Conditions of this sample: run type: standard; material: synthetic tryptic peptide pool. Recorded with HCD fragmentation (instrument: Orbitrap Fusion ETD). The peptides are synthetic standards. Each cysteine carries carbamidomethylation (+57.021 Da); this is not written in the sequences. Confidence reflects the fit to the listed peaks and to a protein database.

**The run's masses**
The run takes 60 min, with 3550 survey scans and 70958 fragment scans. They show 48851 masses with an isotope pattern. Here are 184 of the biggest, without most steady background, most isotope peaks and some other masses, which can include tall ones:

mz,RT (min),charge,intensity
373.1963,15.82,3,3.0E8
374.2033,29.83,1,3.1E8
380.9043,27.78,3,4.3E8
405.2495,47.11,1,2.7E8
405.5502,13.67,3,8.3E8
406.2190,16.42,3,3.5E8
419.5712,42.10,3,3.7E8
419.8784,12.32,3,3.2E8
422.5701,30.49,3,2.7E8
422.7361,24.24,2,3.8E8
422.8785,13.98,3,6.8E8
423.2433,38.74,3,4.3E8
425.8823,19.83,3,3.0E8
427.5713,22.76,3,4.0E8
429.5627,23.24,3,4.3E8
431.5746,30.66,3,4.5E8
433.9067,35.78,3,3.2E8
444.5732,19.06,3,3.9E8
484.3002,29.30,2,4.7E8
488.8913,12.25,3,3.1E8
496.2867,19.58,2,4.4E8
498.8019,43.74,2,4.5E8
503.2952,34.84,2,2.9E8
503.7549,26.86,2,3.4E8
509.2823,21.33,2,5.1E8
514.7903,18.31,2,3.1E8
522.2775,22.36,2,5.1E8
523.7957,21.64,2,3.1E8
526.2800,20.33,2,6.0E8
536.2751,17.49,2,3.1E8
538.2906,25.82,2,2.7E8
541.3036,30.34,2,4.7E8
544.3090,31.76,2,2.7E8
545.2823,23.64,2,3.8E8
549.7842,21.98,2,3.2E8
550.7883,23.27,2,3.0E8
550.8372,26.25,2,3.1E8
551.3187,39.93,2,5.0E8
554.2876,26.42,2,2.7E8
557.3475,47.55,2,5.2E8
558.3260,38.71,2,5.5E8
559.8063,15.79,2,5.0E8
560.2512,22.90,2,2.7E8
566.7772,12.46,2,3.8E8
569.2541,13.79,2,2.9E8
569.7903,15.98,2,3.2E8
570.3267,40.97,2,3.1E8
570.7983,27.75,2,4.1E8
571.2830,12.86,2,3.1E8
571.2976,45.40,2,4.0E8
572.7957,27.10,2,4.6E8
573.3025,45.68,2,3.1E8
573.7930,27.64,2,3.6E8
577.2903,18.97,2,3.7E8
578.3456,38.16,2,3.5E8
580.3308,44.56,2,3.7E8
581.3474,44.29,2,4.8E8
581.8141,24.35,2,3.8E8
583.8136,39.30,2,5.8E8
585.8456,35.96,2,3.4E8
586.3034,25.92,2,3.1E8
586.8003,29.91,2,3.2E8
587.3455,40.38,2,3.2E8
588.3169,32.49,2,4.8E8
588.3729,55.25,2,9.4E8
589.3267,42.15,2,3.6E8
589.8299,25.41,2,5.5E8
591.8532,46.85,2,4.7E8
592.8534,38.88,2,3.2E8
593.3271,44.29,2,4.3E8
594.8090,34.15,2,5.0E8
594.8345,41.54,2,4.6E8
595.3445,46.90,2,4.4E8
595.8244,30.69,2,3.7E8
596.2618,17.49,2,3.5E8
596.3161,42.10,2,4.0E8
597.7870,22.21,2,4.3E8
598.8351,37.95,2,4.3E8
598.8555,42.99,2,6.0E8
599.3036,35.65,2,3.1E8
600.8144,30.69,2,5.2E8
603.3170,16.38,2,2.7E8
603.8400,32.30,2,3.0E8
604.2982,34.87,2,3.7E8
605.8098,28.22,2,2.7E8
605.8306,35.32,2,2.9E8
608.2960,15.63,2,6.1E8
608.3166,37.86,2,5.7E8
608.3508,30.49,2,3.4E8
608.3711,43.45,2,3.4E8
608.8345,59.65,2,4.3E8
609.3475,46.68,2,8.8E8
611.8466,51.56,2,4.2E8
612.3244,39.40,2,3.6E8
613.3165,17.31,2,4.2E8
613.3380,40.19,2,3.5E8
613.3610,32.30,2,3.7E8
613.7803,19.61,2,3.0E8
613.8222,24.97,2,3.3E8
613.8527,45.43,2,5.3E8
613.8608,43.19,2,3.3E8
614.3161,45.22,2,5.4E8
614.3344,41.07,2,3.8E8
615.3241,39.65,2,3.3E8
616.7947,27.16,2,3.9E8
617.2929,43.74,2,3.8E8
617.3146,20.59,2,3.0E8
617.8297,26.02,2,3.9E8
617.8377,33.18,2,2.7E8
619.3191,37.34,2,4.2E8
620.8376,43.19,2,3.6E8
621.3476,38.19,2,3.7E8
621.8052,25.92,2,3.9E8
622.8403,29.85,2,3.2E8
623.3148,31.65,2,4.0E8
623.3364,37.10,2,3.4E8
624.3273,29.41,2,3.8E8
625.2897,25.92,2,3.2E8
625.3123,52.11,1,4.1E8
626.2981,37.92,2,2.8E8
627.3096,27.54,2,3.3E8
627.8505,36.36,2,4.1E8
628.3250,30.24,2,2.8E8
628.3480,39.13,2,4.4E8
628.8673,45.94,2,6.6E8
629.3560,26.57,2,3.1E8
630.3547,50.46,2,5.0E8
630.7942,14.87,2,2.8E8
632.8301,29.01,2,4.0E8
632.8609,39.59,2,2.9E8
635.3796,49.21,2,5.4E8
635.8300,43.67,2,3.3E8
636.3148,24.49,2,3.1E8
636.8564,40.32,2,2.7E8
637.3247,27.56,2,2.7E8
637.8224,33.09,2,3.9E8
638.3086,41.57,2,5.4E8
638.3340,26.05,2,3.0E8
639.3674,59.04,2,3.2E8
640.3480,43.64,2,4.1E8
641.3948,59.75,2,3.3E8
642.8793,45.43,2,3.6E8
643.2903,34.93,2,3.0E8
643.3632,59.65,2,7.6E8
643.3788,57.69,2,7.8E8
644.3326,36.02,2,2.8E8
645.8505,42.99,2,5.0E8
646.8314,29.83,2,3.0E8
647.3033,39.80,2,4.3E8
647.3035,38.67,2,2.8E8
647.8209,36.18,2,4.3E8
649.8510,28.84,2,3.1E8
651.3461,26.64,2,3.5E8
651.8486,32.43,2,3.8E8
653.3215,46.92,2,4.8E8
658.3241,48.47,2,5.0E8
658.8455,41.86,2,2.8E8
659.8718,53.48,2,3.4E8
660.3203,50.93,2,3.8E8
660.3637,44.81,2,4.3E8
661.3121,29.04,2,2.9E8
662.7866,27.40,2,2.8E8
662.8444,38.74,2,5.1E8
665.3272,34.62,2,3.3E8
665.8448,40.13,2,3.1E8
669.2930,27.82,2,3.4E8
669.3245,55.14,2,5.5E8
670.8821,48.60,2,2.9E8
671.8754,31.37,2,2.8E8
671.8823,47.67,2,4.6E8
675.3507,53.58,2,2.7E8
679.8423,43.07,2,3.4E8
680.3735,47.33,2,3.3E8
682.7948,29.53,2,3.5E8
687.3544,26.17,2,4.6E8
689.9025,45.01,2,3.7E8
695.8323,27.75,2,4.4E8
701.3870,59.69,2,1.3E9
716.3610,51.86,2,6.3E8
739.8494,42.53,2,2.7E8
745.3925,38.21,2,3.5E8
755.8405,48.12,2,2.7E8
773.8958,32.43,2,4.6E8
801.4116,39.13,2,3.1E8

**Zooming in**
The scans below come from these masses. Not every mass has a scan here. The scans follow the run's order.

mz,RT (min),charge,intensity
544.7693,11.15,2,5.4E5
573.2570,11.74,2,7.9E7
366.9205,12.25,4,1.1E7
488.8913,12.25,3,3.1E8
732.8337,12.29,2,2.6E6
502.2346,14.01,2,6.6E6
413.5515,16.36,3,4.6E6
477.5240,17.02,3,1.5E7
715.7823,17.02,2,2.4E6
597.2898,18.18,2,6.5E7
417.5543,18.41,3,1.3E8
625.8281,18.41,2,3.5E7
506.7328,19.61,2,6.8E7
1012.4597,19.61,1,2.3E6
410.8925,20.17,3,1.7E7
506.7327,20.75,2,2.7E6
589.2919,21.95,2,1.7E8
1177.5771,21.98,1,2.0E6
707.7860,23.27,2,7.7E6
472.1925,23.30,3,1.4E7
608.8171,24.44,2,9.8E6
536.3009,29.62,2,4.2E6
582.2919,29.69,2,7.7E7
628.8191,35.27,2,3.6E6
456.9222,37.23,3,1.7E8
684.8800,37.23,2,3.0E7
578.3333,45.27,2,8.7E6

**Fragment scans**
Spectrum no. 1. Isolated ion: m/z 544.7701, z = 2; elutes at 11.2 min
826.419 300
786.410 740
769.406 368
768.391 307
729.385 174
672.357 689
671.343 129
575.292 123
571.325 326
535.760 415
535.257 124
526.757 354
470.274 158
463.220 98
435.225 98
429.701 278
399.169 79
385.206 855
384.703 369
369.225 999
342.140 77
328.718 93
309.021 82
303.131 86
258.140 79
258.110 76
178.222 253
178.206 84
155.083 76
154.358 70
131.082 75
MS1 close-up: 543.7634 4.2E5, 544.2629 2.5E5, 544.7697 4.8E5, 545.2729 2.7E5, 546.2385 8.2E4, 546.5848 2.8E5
Sequence: GSGTGGTTTPPR - 0.99
Explained peaks:
369.225: y3
470.274: y4
571.325: y5
729.385: y7
786.410: y8
303.131: b4
768.391: y8-H2O
384.703: y8-H2O²⁺
435.225: y9-H2O²⁺
342.140: b5-H2O
399.169: b6-H2O
535.760: precursor-H2O²⁺

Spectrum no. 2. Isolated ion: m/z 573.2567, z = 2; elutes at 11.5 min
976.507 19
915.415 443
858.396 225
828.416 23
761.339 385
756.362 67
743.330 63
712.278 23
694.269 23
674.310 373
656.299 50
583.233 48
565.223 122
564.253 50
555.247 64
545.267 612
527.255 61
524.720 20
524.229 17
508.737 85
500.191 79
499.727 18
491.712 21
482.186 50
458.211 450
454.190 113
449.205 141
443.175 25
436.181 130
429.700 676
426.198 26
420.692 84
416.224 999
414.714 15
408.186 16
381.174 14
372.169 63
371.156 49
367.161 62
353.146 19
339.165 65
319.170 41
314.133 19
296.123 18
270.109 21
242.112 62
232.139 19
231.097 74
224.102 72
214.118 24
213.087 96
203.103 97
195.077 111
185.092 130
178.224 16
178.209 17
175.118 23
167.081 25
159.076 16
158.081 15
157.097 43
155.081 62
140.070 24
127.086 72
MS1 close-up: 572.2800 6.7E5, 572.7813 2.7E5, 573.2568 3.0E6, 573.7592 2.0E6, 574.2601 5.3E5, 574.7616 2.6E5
Sequence: ETGPSEEPSGR - 0.99
Explained peaks:
175.118: y1
232.139: y2
319.170: y3
416.224: y4
545.267: y5
674.310: y6
761.339: y7
381.174: y7²⁺
858.396: y8
429.700: y8²⁺
915.415: y9
458.211: y9²⁺
508.737: y10²⁺
231.097: b2
527.255: y5-H2O
656.299: y6-H2O
743.330: y7-H2O
372.169: y7-H2O²⁺
420.692: y8-H2O²⁺
449.205: y9-H2O²⁺
499.727: y10-H2O²⁺
213.087: b2-H2O
270.109: b3-H2O
367.161: b4-H2O
454.190: b5-H2O
583.233: b6-H2O
712.278: b7-H2O
203.103: a2
564.253: precursor-H2O²⁺
127.086: internal GP-CO
155.081: internal GP
157.097: internal PS-CO
159.076: internal TG
167.081: internal PS-H2O
185.092: internal PS
224.102: internal GPS-H2O
242.112: internal GPS
296.123: internal PSE-H2O
314.133: internal PSE
371.156: internal GPSE
443.175: internal PSEE

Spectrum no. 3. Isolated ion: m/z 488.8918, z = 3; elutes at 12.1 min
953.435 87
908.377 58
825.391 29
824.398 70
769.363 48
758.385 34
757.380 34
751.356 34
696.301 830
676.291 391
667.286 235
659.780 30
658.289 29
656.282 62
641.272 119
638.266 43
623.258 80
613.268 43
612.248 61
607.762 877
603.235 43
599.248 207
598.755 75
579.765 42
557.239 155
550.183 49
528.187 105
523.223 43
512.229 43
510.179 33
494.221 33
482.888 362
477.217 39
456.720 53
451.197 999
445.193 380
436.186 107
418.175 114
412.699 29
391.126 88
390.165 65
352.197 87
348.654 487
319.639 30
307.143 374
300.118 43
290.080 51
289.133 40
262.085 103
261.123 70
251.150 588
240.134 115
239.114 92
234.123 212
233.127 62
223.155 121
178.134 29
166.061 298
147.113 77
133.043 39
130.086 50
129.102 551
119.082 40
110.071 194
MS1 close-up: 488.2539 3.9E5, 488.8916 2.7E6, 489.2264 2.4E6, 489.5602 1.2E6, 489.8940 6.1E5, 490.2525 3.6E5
Sequence: IHTCEKPYECK - 0.99
Explained peaks:
147.113: y1
307.143: y2
436.186: y3
599.248: y4
696.301: y5
348.654: y5²⁺
824.398: y6
412.699: y6²⁺
953.435: y7
557.239: y8²⁺
607.762: y9²⁺
676.291: y10²⁺
451.197: y10³⁺
251.150: b2
352.197: b3
512.229: b4
641.272: b5
769.363: b6
579.765: b9²⁺
659.780: b10²⁺
129.102: y1-H2O
130.086: y1-NH3
289.133: y2-H2O
418.175: y3-H2O
598.755: y9-H2O²⁺
667.286: y10-H2O²⁺
494.221: b4-H2O
623.258: b5-H2O
751.356: b6-H2O
223.155: a2
613.268: a5
482.888: precursor-H2O³⁺
233.127: internal PY-CO
239.114: internal HT
261.123: internal PY
262.085: internal TC
290.080: internal CE
390.165: internal PYE
391.126: internal TCE
528.187: internal HTCE
110.071: H immonium
133.043: C(cam) immonium
825.391: y6+i

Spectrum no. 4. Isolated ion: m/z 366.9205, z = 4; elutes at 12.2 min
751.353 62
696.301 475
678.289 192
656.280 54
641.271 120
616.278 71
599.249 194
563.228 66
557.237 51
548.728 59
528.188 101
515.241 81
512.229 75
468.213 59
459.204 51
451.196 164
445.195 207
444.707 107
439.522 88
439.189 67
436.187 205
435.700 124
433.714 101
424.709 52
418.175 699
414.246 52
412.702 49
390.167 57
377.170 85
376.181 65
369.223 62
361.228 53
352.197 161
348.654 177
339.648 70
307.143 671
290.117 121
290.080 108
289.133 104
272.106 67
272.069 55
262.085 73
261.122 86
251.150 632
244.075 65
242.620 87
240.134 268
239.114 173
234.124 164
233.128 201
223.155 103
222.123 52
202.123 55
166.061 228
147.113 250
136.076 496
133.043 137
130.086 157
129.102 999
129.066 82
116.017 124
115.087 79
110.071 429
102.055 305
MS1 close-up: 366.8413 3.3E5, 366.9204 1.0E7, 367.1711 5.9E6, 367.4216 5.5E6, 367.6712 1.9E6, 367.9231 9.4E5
The same neutral mass as scan 3, at another charge and at about the same time. Recurring here: that scan's y2, y3, y4, y5, y5²⁺, y6²⁺, y8²⁺ and y10³⁺.
Sequence: IHTCEKPYECK - 0.99
Explained peaks:
147.113: y1
307.143: y2
436.187: y3
599.249: y4
696.301: y5
348.654: y5²⁺
412.702: y6²⁺
557.237: y8²⁺
451.196: y10³⁺
251.150: b2
352.197: b3
512.229: b4
641.271: b5
433.714: b7²⁺
515.241: b8²⁺
129.102: y1-H2O
130.086: y1-NH3
289.133: y2-H2O
290.117: y2-NH3
418.175: y3-H2O
678.289: y5-H2O
339.648: y5-H2O²⁺
468.213: y7-H2O²⁺
548.728: y8-NH3²⁺
751.353: b6-H2O
376.181: b6-H2O²⁺
424.709: b7-H2O²⁺
223.155: a2
233.128: internal PY-CO
239.114: internal HT
244.075: internal TC-H2O
261.122: internal PY
262.085: internal TC
272.069: internal CE-H2O
290.080: internal CE
390.167: internal PYE
528.188: internal HTCE
102.055: E immonium
110.071: H immonium
133.043: C(cam) immonium
136.076: Y immonium

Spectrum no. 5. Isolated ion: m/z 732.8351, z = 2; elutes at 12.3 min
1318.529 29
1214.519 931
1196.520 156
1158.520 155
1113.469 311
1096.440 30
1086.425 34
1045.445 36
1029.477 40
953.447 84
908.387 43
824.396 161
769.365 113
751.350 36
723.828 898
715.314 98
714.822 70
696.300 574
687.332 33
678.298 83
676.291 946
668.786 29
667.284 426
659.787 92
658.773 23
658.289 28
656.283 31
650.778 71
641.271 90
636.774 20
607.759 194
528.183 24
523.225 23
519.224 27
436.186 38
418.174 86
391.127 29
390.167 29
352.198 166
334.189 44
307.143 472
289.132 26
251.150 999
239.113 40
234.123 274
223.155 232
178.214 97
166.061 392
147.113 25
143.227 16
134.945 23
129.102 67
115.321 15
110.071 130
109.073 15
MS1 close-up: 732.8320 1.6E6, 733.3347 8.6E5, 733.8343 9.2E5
Same neutral mass as scan 3, at another charge and at about the same time. The peaks in common include that scan's y1, y2, y3, y5, y6, y7, y9²⁺ and y10²⁺.
Sequence: IHTCEKPYECK - 0.99
Explained peaks:
147.113: y1
307.143: y2
436.186: y3
696.300: y5
824.396: y6
953.447: y7
1113.469: y8
1214.519: y9
607.759: y9²⁺
676.291: y10²⁺
251.150: b2
352.198: b3
641.271: b5
769.365: b6
1029.477: b8
1158.520: b9
659.787: b10²⁺
129.102: y1-H2O
289.132: y2-H2O
418.174: y3-H2O
1096.440: y8-NH3
667.284: y10-H2O²⁺
334.189: b3-H2O
751.350: b6-H2O
650.778: b10-H2O²⁺
223.155: a2
723.828: precursor-H2O²⁺
239.113: internal HT
390.167: internal PYE
391.127: internal TCE
519.224: internal TCEK
528.183: internal HTCE
110.071: H immonium

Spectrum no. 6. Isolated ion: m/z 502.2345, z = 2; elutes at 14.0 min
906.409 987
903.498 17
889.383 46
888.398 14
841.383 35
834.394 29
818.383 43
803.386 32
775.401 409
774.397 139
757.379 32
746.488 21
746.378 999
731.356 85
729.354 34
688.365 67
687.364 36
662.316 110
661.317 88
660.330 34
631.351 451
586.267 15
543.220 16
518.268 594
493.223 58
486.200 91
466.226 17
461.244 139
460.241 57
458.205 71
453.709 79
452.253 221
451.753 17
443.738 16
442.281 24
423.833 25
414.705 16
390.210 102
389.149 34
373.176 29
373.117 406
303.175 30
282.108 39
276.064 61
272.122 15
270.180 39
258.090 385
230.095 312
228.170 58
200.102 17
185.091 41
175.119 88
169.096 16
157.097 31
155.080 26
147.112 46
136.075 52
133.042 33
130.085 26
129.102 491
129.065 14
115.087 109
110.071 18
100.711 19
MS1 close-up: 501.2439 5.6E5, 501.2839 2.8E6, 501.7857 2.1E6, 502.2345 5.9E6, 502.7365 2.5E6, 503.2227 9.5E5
Sequence: PCDLGASQR - 0.99
Explained peaks:
175.119: y1
303.175: y2
390.210: y3
461.244: y4
518.268: y5
631.351: y6
746.378: y7
906.409: y8
453.709: y8²⁺
258.090: b2
373.117: b3
486.200: b4
543.220: b5
729.354: y7-NH3
888.398: y8-H2O
889.383: y8-NH3
230.095: a2
458.205: a4
129.065: internal GA
276.064: internal CD
389.149: internal CDL
133.042: C(cam) immonium

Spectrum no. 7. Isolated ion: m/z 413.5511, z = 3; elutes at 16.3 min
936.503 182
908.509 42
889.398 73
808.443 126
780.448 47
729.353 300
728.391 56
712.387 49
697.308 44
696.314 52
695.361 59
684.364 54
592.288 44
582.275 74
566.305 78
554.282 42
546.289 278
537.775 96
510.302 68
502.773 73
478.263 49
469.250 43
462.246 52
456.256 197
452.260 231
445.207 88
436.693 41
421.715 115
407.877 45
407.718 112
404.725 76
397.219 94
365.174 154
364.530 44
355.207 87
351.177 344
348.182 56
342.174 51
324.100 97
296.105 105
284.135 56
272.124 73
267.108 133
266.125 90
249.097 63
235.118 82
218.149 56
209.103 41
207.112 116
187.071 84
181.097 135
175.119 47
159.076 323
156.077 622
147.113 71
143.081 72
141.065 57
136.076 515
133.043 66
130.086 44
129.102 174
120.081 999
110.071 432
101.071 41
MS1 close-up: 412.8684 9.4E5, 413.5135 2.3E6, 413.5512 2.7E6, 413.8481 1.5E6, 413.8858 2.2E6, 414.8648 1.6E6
Sequence: FSNRSHLLQH - 0.99
Explained peaks:
156.077: y1
284.135: y2
397.219: y3
510.302: y4
502.773: y8²⁺
546.289: y9²⁺
364.530: y9³⁺
592.288: b5
365.174: b6²⁺
421.715: b7²⁺
478.263: b8²⁺
266.125: y2-H2O
267.108: y2-NH3
537.775: y9-NH3²⁺
469.250: b8-H2O²⁺
207.112: a2
407.877: precursor-NH3³⁺
101.071: Q immonium
110.071: H immonium
120.081: F immonium

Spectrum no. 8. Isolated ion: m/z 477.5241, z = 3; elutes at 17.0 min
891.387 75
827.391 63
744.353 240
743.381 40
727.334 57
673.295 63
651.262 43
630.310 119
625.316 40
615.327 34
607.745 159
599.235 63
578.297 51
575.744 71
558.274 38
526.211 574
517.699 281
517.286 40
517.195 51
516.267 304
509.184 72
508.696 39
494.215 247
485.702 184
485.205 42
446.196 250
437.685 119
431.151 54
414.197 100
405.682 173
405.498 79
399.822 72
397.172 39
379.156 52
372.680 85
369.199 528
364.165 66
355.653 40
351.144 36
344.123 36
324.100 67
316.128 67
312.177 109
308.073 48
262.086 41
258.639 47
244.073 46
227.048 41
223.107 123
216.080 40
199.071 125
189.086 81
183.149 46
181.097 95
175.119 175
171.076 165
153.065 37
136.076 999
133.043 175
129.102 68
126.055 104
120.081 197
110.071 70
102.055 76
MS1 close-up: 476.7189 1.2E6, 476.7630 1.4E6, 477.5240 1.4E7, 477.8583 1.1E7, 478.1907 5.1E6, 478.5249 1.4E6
Sequence: ESYCM(ox)NNFGHR - 0.99
Explained peaks:
175.119: y1
312.177: y2
369.199: y3
516.267: y4
258.639: y4²⁺
630.310: y5
744.353: y6
372.680: y6²⁺
891.387: y7
446.196: y7²⁺
526.211: y8²⁺
351.144: y8³⁺
607.745: y9²⁺
405.498: y9³⁺
651.262: y10²⁺
364.165: y6-NH3²⁺
827.391: y7-CH4SO
414.197: y7-CH4SO²⁺
437.685: y7-NH3²⁺
494.215: y8-CH4SO²⁺
517.699: y8-NH3²⁺
575.744: y9-CH4SO²⁺
599.235: y9-NH3²⁺
199.071: b2-H2O
102.055: a1
189.086: a2
262.086: internal M(ox)N
308.073: internal CM(ox)
324.100: internal YC
110.071: H immonium
120.081: F immonium
133.043: C(cam) immonium
136.076: Y immonium

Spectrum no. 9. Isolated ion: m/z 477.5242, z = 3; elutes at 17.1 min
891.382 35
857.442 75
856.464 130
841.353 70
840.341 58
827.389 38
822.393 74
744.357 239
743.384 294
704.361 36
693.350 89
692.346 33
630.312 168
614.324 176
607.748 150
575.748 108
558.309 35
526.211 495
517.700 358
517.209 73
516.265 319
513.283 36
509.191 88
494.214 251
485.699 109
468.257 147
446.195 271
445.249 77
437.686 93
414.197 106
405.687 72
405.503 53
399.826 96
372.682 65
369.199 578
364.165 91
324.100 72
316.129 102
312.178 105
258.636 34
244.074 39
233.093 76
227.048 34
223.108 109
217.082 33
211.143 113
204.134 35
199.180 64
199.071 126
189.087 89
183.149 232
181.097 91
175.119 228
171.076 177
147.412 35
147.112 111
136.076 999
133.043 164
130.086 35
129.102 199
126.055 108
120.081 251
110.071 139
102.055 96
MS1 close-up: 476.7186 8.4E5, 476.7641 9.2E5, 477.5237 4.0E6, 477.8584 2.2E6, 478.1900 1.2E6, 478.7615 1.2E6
Same precursor as scan 8 and at about the same time. Shared peaks include scan 8's y5, y6, y6²⁺, y7, y7²⁺, y8²⁺, y9²⁺ and y9³⁺.
Sequence: ESYCM(ox)NNFGHR - 0.99
Explained peaks:
175.119: y1
312.178: y2
369.199: y3
516.265: y4
258.636: y4²⁺
630.312: y5
744.357: y6
372.682: y6²⁺
891.382: y7
446.195: y7²⁺
526.211: y8²⁺
607.748: y9²⁺
405.503: y9³⁺
217.082: b2
364.165: y6-NH3²⁺
827.389: y7-CH4SO
414.197: y7-CH4SO²⁺
437.686: y7-NH3²⁺
494.214: y8-CH4SO²⁺
517.700: y8-NH3²⁺
575.748: y9-CH4SO²⁺
199.071: b2-H2O
102.055: a1
189.087: a2
324.100: internal YC
110.071: H immonium
120.081: F immonium
133.043: C(cam) immonium
136.076: Y immonium

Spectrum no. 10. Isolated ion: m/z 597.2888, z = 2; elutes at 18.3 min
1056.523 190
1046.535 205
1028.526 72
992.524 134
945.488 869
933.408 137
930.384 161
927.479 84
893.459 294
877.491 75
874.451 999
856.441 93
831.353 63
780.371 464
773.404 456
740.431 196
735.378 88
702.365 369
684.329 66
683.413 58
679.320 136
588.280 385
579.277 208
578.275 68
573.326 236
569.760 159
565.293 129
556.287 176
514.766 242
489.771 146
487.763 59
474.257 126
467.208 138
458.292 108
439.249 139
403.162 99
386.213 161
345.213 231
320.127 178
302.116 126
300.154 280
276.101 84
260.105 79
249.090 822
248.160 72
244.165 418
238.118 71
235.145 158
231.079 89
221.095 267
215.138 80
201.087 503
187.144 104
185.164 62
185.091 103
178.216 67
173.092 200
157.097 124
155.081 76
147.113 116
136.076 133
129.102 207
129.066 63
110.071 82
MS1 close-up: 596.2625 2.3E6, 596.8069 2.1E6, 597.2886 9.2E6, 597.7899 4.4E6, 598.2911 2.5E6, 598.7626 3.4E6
Sequence: M(ox)TATAEVETPK - 0.99
Explained peaks:
147.113: y1
244.165: y2
345.213: y3
474.257: y4
573.326: y5
702.365: y6
773.404: y7
874.451: y8
945.488: y9
1046.535: y10
249.090: b2
320.127: b3
129.102: y1-H2O
856.441: y8-H2O
927.479: y9-H2O
1028.526: y10-H2O
514.766: y10-H2O²⁺
185.091: b2-CH4SO
231.079: b2-H2O
302.116: b3-H2O
403.162: b4-H2O
831.353: b8-H2O
221.095: a2
565.293: precursor-CH4SO²⁺
588.280: precursor-H2O²⁺
155.081: internal TA-H2O
173.092: internal TA
201.087: internal AE
300.154: internal AEV

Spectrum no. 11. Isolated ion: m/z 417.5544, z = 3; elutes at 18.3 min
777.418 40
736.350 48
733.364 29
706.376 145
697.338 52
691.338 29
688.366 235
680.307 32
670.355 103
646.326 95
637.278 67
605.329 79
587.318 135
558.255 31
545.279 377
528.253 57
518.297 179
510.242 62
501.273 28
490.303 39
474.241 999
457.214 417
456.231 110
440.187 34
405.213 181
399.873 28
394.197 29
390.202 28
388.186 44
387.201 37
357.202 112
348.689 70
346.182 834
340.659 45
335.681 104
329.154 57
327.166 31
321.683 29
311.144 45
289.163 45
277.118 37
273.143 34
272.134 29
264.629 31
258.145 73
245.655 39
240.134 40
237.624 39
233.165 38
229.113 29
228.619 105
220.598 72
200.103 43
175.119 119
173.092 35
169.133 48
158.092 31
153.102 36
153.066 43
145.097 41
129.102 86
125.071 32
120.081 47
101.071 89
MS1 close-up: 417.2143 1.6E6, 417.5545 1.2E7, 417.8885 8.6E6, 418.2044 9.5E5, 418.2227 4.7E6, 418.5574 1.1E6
Sequence: KEFLSTAQGNR - 0.99
Explained peaks:
175.119: y1
289.163: y2
346.182: y3
474.241: y4
237.624: y4²⁺
545.279: y5
273.143: y5²⁺
646.326: y6
733.364: y7
258.145: b2
405.213: b3
518.297: b4
605.329: b5
706.376: b6
777.418: b7
158.092: y1-NH3
272.134: y2-NH3
329.154: y3-NH3
456.231: y4-H2O
457.214: y4-NH3
229.113: y4-NH3²⁺
528.253: y5-NH3
264.629: y5-NH3²⁺
240.134: b2-H2O
387.201: b3-H2O
388.186: b3-NH3
501.273: b4-NH3
587.318: b5-H2O
688.366: b6-H2O
490.303: a4
145.097: internal TA-CO
173.092: internal TA
200.103: internal AQ
277.118: internal EF
390.202: internal EFL
101.071: Q immonium
120.081: F immonium

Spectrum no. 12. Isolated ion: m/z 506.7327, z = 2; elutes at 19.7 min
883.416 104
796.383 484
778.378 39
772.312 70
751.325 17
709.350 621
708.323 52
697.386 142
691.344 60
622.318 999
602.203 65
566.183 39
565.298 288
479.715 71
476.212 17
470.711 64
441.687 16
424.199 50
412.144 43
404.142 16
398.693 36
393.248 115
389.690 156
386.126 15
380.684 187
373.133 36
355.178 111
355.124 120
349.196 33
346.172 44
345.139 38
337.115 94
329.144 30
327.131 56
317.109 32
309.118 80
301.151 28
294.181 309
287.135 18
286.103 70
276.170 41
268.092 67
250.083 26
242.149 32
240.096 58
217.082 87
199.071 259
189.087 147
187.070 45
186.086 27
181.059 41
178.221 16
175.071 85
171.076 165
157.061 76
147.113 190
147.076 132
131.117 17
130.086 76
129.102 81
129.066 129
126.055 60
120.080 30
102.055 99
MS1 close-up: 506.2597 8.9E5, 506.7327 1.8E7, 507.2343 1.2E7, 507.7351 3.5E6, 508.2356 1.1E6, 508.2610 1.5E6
Sequence: ESSSGGDVFK - 0.99
Explained peaks:
147.113: y1
294.181: y2
393.248: y3
565.298: y5
622.318: y6
709.350: y7
355.178: y7²⁺
796.383: y8
398.693: y8²⁺
883.416: y9
217.082: b2
129.102: y1-H2O
130.086: y1-NH3
276.170: y2-H2O
691.344: y7-H2O
346.172: y7-H2O²⁺
778.378: y8-H2O
389.690: y8-H2O²⁺
199.071: b2-H2O
286.103: b3-H2O
373.133: b4-H2O
602.203: b7-H2O
102.055: a1
189.087: a2
147.076: internal SS-CO
157.061: internal SS-H2O
175.071: internal SS
317.109: internal SGGD
329.144: internal GGDV
120.080: F immonium

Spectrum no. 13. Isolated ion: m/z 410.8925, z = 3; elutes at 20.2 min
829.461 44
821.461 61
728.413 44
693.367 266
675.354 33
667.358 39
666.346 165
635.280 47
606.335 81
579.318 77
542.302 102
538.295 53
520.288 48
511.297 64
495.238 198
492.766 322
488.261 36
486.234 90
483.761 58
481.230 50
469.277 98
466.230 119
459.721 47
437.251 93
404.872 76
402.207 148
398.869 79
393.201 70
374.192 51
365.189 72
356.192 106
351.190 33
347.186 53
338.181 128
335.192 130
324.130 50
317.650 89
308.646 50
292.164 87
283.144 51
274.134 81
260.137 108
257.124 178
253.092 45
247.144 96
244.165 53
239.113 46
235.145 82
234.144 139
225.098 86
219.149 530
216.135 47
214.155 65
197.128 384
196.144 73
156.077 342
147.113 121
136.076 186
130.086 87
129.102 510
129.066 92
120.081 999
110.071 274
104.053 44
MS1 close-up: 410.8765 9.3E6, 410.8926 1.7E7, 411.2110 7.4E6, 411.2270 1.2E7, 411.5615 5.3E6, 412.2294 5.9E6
Sequence: FVYKSHLVTH - 0.99
Explained peaks:
156.077: y1
257.124: y2
129.066: y2²⁺
356.192: y3
469.277: y4
235.145: y4²⁺
606.335: y5
693.367: y6
347.186: y6²⁺
821.461: y7
492.766: y8²⁺
542.302: y9²⁺
247.144: b2
239.113: y2-H2O
338.181: y3-H2O
675.354: y6-H2O
483.761: y8-H2O²⁺
520.288: b4-H2O
219.149: a2
216.135: internal KS
225.098: internal SH
292.164: internal YK
437.251: internal SHLV
110.071: H immonium
120.081: F immonium
136.076: Y immonium

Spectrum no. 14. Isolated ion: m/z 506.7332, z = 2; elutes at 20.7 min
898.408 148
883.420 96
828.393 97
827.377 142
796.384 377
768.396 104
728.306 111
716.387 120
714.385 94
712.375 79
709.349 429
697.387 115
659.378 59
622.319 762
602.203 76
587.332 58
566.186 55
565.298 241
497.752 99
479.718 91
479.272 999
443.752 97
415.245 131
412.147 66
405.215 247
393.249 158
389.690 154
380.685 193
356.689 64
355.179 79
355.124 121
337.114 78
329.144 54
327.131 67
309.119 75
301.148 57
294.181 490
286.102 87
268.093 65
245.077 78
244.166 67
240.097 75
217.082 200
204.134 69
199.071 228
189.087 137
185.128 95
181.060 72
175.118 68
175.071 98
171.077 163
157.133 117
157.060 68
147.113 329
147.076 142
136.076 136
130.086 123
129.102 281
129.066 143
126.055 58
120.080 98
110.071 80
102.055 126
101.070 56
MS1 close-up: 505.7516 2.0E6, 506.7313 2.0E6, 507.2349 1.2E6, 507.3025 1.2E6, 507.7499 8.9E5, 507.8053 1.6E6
The same precursor as scan 12. Recurring here: scan 12's y2, y3, y5, y6, y7, y7²⁺, y8 and y9.
Sequence: ESSSGGDVFK - 0.99
Explained peaks:
147.113: y1
294.181: y2
393.249: y3
565.298: y5
622.319: y6
709.349: y7
355.179: y7²⁺
796.384: y8
883.420: y9
217.082: b2
129.102: y1-H2O
130.086: y1-NH3
389.690: y8-H2O²⁺
199.071: b2-H2O
286.102: b3-H2O
602.203: b7-H2O
102.055: a1
189.087: a2
147.076: internal SS-CO
157.060: internal SS-H2O
175.071: internal SS
329.144: internal GGDV
120.080: F immonium

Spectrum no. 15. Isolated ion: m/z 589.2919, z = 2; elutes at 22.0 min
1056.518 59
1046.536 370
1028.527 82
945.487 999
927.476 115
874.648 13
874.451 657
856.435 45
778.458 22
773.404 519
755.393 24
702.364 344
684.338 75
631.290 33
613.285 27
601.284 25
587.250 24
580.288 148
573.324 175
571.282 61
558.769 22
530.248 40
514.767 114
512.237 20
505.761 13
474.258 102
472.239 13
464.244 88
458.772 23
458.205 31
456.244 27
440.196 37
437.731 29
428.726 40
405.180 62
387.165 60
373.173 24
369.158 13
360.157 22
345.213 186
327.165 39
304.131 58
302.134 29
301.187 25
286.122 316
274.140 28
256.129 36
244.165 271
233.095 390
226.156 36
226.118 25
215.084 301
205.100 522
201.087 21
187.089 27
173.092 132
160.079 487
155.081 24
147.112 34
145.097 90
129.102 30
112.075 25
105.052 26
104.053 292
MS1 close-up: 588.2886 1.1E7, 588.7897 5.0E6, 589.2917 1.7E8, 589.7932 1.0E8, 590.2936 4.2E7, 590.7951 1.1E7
Against scan 10, this peptide measures about 15.99 Da lighter. The peaks in common include that scan's y3, y4, y5, y6, y7, y8, y9 and y10. Shifted by that mass: that scan's b2 to 233.095, b3 to 304.131.
Sequence: MTATAEVETPK - 0.99
Explained peaks:
147.112: y1
244.165: y2
345.213: y3
474.258: y4
573.324: y5
702.364: y6
773.404: y7
874.451: y8
437.731: y8²⁺
945.487: y9
1046.536: y10
233.095: b2
304.131: b3
405.180: b4
129.102: y1-H2O
226.156: y2-H2O
456.244: y4-H2O
755.393: y7-H2O
856.435: y8-H2O
428.726: y8-H2O²⁺
927.476: y9-H2O
464.244: y9-H2O²⁺
1028.527: y10-H2O
514.767: y10-H2O²⁺
215.084: b2-H2O
286.122: b3-H2O
387.165: b4-H2O
458.205: b5-H2O
587.250: b6-H2O
205.100: a2
580.288: precursor-H2O²⁺
145.097: internal TA-CO
155.081: internal TA-H2O
173.092: internal TA
201.087: internal AE
256.129: internal TAT-H2O
274.140: internal TAT
302.134: internal TAE
373.173: internal ATAE
104.053: M immonium

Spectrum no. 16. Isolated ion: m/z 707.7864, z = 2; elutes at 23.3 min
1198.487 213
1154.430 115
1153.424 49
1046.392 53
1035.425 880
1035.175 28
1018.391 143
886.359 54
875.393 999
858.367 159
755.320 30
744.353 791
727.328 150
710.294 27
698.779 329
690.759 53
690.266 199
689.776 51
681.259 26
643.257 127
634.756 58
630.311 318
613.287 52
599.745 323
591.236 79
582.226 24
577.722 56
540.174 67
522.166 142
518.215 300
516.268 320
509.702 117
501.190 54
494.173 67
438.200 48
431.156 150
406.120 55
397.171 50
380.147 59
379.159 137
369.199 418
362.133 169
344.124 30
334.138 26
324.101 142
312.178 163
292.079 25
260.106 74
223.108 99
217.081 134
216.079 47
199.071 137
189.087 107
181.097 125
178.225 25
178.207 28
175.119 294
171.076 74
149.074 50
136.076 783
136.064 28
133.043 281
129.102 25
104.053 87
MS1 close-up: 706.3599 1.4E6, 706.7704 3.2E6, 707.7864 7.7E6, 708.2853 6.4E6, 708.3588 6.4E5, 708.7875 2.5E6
Compared with scan 8, the neutral mass is about 15.99 Da lighter. Shared peaks include scan 8's y1, y2, y3, y4, y5 and y6. Moved by the same mass, divided by the ion's charge: that scan's y7 to 875.393, y7²⁺ to 438.200, y8²⁺ to 518.215, y9²⁺ to 599.745, y10²⁺ to 643.257.
Sequence: ESYCMNNFGHR - 0.99
Explained peaks:
175.119: y1
312.178: y2
369.199: y3
516.268: y4
630.311: y5
744.353: y6
875.393: y7
438.200: y7²⁺
1035.425: y8
518.215: y8²⁺
1198.487: y9
599.745: y9²⁺
643.257: y10²⁺
217.081: b2
380.147: b3
540.174: b4
613.287: y5-NH3
727.328: y6-NH3
858.367: y7-NH3
1018.391: y8-NH3
509.702: y8-NH3²⁺
591.236: y9-NH3²⁺
634.756: y10-NH3²⁺
199.071: b2-H2O
362.133: b3-H2O
522.166: b4-H2O
189.087: a2
698.779: precursor-H2O²⁺
292.079: internal CM
324.101: internal YC
406.120: internal CMN
104.053: M immonium
133.043: C(cam) immonium
136.076: Y immonium

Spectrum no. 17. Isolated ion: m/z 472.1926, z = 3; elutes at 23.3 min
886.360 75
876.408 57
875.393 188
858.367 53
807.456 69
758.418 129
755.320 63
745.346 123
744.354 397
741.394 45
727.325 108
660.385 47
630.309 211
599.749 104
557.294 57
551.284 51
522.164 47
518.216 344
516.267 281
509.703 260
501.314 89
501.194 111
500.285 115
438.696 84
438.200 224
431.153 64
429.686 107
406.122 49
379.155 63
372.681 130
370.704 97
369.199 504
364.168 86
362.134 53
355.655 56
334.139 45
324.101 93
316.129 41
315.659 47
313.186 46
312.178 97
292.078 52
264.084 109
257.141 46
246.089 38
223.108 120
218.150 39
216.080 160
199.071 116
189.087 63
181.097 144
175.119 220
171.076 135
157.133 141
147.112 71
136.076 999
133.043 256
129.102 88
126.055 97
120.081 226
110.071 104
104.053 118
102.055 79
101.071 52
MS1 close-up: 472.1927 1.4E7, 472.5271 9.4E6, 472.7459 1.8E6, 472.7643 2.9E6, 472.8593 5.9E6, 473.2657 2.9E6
Same neutral mass as scan 16, at another charge and at about the same time. Recurring here: that scan's y3, y4, y5, y6, y7, y7²⁺, y8²⁺ and y9²⁺.
Sequence: ESYCMNNFGHR - 0.99
Explained peaks:
175.119: y1
312.178: y2
369.199: y3
516.267: y4
630.309: y5
315.659: y5²⁺
744.354: y6
372.681: y6²⁺
875.393: y7
438.200: y7²⁺
518.216: y8²⁺
599.749: y9²⁺
727.325: y6-NH3
364.168: y6-NH3²⁺
858.367: y7-NH3
429.686: y7-NH3²⁺
509.703: y8-NH3²⁺
199.071: b2-H2O
362.134: b3-H2O
522.164: b4-H2O
102.055: a1
189.087: a2
246.089: internal MN
264.084: internal CM-CO
292.078: internal CM
324.101: internal YC
406.122: internal CMN
104.053: M immonium
110.071: H immonium
120.081: F immonium
133.043: C(cam) immonium
136.076: Y immonium
313.186: y2+i
438.696: y7²⁺+i
745.346: y6+i
876.408: y7+i

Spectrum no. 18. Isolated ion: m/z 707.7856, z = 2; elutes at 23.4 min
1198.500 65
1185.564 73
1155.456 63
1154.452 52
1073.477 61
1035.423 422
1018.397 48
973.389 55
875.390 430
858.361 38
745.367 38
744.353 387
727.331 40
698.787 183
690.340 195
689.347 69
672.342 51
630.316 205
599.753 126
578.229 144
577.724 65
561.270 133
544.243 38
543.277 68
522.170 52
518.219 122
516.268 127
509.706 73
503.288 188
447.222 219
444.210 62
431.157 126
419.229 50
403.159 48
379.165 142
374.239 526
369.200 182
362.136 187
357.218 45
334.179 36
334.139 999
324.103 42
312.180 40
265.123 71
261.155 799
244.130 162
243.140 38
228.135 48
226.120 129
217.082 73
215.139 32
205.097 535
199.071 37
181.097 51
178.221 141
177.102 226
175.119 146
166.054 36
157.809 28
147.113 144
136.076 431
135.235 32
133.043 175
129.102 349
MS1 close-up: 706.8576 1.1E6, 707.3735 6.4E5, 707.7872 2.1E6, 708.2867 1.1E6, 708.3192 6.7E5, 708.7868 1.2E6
Same neutral mass as scan 17, in a different charge state and at about the same time. Shared peaks include scan 17's y2, y3, y4, y5, y6, y7, y8²⁺ and y9²⁺.
Sequence: ESYCMNNFGHR - 0.99
Explained peaks:
175.119: y1
312.180: y2
369.200: y3
516.268: y4
630.316: y5
744.353: y6
875.390: y7
1035.423: y8
518.219: y8²⁺
1198.500: y9
599.753: y9²⁺
217.082: b2
727.331: y6-NH3
858.361: y7-NH3
1018.397: y8-NH3
509.706: y8-NH3²⁺
199.071: b2-H2O
362.136: b3-H2O
522.170: b4-H2O
698.787: precursor-H2O²⁺
133.043: C(cam) immonium
136.076: Y immonium
745.367: y6+i

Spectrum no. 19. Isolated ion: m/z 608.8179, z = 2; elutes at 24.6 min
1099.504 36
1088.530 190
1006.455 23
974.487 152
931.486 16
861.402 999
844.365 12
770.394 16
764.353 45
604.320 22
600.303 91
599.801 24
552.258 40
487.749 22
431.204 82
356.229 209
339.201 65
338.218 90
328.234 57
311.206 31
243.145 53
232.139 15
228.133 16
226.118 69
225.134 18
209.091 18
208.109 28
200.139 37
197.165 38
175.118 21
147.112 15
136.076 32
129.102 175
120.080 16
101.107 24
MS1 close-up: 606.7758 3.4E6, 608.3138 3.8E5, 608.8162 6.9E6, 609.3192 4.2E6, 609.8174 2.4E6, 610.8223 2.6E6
Sequence: KNIPCSWVGR - 0.99
Explained peaks:
175.118: y1
232.139: y2
604.320: y5
764.353: y6
861.402: y7
431.204: y7²⁺
974.487: y8
487.749: y8²⁺
1088.530: y9
243.145: b2
356.229: b3
225.134: b2-H2O
226.118: b2-NH3
338.218: b3-H2O
339.201: b3-NH3
101.107: a1
328.234: a3
600.303: precursor-NH3²⁺
200.139: internal NI-CO
228.133: internal NI

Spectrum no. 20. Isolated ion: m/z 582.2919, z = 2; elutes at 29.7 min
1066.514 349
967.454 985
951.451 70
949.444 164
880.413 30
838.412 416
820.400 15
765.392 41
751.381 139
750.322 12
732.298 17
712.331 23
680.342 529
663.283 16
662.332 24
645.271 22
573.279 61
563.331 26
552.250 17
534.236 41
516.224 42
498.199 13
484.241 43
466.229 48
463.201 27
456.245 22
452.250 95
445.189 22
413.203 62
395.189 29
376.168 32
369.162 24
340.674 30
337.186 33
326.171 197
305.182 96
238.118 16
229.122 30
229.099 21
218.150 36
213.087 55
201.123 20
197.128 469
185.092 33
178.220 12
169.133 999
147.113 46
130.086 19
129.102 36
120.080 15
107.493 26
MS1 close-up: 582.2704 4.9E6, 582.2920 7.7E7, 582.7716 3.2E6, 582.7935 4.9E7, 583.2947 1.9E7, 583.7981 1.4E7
Sequence: PVESAPMFSAK - 0.99
Explained peaks:
147.113: y1
218.150: y2
305.182: y3
452.250: y4
680.342: y6
340.674: y6²⁺
751.381: y7
838.412: y8
967.454: y9
1066.514: y10
197.128: b2
326.171: b3
413.203: b4
484.241: b5
712.331: b7
129.102: y1-H2O
130.086: y1-NH3
201.123: y2-NH3
662.332: y6-H2O
820.400: y8-H2O
949.444: y9-H2O
395.189: b4-H2O
466.229: b5-H2O
169.133: a2
456.245: a5
229.099: internal PM
229.122: internal VE
376.168: internal PMF
463.201: internal PMFS
534.236: internal PMFSA
120.080: F immonium

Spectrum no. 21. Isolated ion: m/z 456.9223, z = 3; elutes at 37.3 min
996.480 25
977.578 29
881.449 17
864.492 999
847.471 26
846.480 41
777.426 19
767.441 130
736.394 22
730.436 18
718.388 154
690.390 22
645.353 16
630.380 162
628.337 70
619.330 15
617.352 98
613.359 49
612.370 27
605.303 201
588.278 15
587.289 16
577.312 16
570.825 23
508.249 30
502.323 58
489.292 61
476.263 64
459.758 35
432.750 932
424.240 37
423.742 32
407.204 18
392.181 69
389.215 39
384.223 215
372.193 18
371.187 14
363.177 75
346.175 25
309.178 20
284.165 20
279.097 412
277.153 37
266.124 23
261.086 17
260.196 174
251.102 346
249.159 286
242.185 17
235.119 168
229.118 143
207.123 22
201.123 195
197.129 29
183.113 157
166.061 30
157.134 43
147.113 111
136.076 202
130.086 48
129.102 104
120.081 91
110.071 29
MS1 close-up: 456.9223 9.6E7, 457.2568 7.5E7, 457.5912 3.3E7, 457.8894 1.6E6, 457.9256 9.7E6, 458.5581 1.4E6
Sequence: LDYIPHQLELK - 0.99
Explained peaks:
147.113: y1
260.196: y2
502.323: y4
630.380: y5
767.441: y6
384.223: y6²⁺
864.492: y7
432.750: y7²⁺
977.578: y8
489.292: y8²⁺
570.825: y9²⁺
628.337: y10²⁺
229.118: b2
392.181: b3
129.102: y1-H2O
130.086: y1-NH3
242.185: y2-H2O
612.370: y5-H2O
613.359: y5-NH3
846.480: y7-H2O
847.471: y7-NH3
423.742: y7-H2O²⁺
424.240: y7-NH3²⁺
619.330: y10-H2O²⁺
201.123: a2
207.123: internal PH-CO
235.119: internal PH
249.159: internal YI-CO
251.102: internal DY-CO
266.124: internal HQ
277.153: internal YI
279.097: internal DY
363.177: internal PHQ
371.187: internal QLE
476.263: internal IPHQ
508.249: internal HQLE
605.303: internal PHQLE
718.388: internal PHQLEL
110.071: H immonium
136.076: Y immonium

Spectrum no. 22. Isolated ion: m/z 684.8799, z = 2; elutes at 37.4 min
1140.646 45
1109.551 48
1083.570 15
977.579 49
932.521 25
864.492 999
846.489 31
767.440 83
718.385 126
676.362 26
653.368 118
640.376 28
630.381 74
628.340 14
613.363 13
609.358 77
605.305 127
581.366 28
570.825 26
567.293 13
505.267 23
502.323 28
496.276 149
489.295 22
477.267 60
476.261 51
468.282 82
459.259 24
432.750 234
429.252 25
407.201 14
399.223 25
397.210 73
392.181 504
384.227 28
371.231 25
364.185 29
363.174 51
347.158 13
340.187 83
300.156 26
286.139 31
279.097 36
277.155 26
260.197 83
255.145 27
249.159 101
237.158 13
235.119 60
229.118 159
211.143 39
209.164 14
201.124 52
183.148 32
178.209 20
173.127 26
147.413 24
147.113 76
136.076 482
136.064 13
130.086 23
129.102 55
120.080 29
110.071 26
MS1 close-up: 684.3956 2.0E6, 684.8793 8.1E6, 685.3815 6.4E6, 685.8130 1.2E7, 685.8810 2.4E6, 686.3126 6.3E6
The same neutral mass as scan 21, at another charge and at about the same time. Recurring here: that scan's y6, y6²⁺, y7, y7²⁺, y8, y8²⁺, y9²⁺ and y10²⁺.
Sequence: LDYIPHQLELK - 0.99
Explained peaks:
147.113: y1
260.197: y2
502.323: y4
630.381: y5
767.440: y6
384.227: y6²⁺
864.492: y7
432.750: y7²⁺
977.579: y8
489.295: y8²⁺
1140.646: y9
570.825: y9²⁺
628.340: y10²⁺
229.118: b2
392.181: b3
505.267: b4
129.102: y1-H2O
130.086: y1-NH3
371.231: y3-H2O
846.489: y7-H2O
201.124: a2
364.185: a3
477.267: a4
676.362: precursor-NH3²⁺
183.148: internal IP-CO
211.143: internal IP
235.119: internal PH
249.159: internal YI-CO
277.155: internal YI
279.097: internal DY
363.174: internal PHQ
476.261: internal IPHQ
605.305: internal PHQLE
718.385: internal PHQLEL
110.071: H immonium
136.076: Y immonium

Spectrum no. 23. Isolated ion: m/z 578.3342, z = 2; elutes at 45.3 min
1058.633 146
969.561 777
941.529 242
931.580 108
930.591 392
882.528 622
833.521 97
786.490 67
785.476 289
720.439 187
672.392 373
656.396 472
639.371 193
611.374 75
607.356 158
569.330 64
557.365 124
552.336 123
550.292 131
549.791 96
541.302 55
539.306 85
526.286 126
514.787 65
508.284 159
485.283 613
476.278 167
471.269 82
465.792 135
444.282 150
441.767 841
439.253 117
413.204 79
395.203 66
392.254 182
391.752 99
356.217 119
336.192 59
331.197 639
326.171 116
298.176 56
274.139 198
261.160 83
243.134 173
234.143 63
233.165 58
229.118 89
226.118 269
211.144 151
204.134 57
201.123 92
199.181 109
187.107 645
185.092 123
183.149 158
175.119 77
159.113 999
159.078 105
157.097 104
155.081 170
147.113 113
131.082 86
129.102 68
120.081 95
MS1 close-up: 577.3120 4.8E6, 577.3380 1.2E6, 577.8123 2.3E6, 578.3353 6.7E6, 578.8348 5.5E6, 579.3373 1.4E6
Sequence: SVSPLDLLPSK - 0.99
Explained peaks:
147.113: y1
234.143: y2
331.197: y3
444.282: y4
557.365: y5
672.392: y6
785.476: y7
882.528: y8
441.767: y8²⁺
969.561: y9
485.283: y9²⁺
187.107: b2
274.139: b3
129.102: y1-H2O
476.278: y9-H2O²⁺
159.113: a2
569.330: precursor-H2O²⁺
157.097: internal SP-CO
183.149: internal PL-CO
185.092: internal SP
201.123: internal LD-CO
211.144: internal PL
229.118: internal LD
298.176: internal SPL
326.171: internal PLD
413.204: internal SPLD
439.253: internal PLDL
552.336: internal PLDLL
786.490: y7+i

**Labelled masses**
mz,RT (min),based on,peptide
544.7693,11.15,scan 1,GSGTGGTTTPPR
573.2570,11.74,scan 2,ETGPSEEPSGR
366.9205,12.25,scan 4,IHTCEKPYECK
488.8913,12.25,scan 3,IHTCEKPYECK
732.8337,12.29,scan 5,IHTCEKPYECK
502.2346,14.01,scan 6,PCDLGASQR
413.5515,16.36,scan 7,FSNRSHLLQH
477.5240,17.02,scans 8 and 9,ESYCM(ox)NNFGHR
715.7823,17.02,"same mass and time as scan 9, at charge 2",ESYCM(ox)NNFGHR
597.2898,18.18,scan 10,M(ox)TATAEVETPK
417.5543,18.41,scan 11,KEFLSTAQGNR
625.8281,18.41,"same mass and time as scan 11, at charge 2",KEFLSTAQGNR
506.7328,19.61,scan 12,ESSSGGDVFK
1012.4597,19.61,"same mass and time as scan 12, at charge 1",ESSSGGDVFK
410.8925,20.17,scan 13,FVYKSHLVTH
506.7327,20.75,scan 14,ESSSGGDVFK
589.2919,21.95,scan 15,MTATAEVETPK
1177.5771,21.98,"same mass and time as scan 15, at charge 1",MTATAEVETPK
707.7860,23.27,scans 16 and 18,ESYCMNNFGHR
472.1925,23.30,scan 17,ESYCMNNFGHR
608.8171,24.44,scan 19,KNIPCSWVGR
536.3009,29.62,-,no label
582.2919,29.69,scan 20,PVESAPMFSAK
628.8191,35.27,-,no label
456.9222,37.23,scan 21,LDYIPHQLELK
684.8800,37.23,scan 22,LDYIPHQLELK
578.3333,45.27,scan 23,SVSPLDLLPSK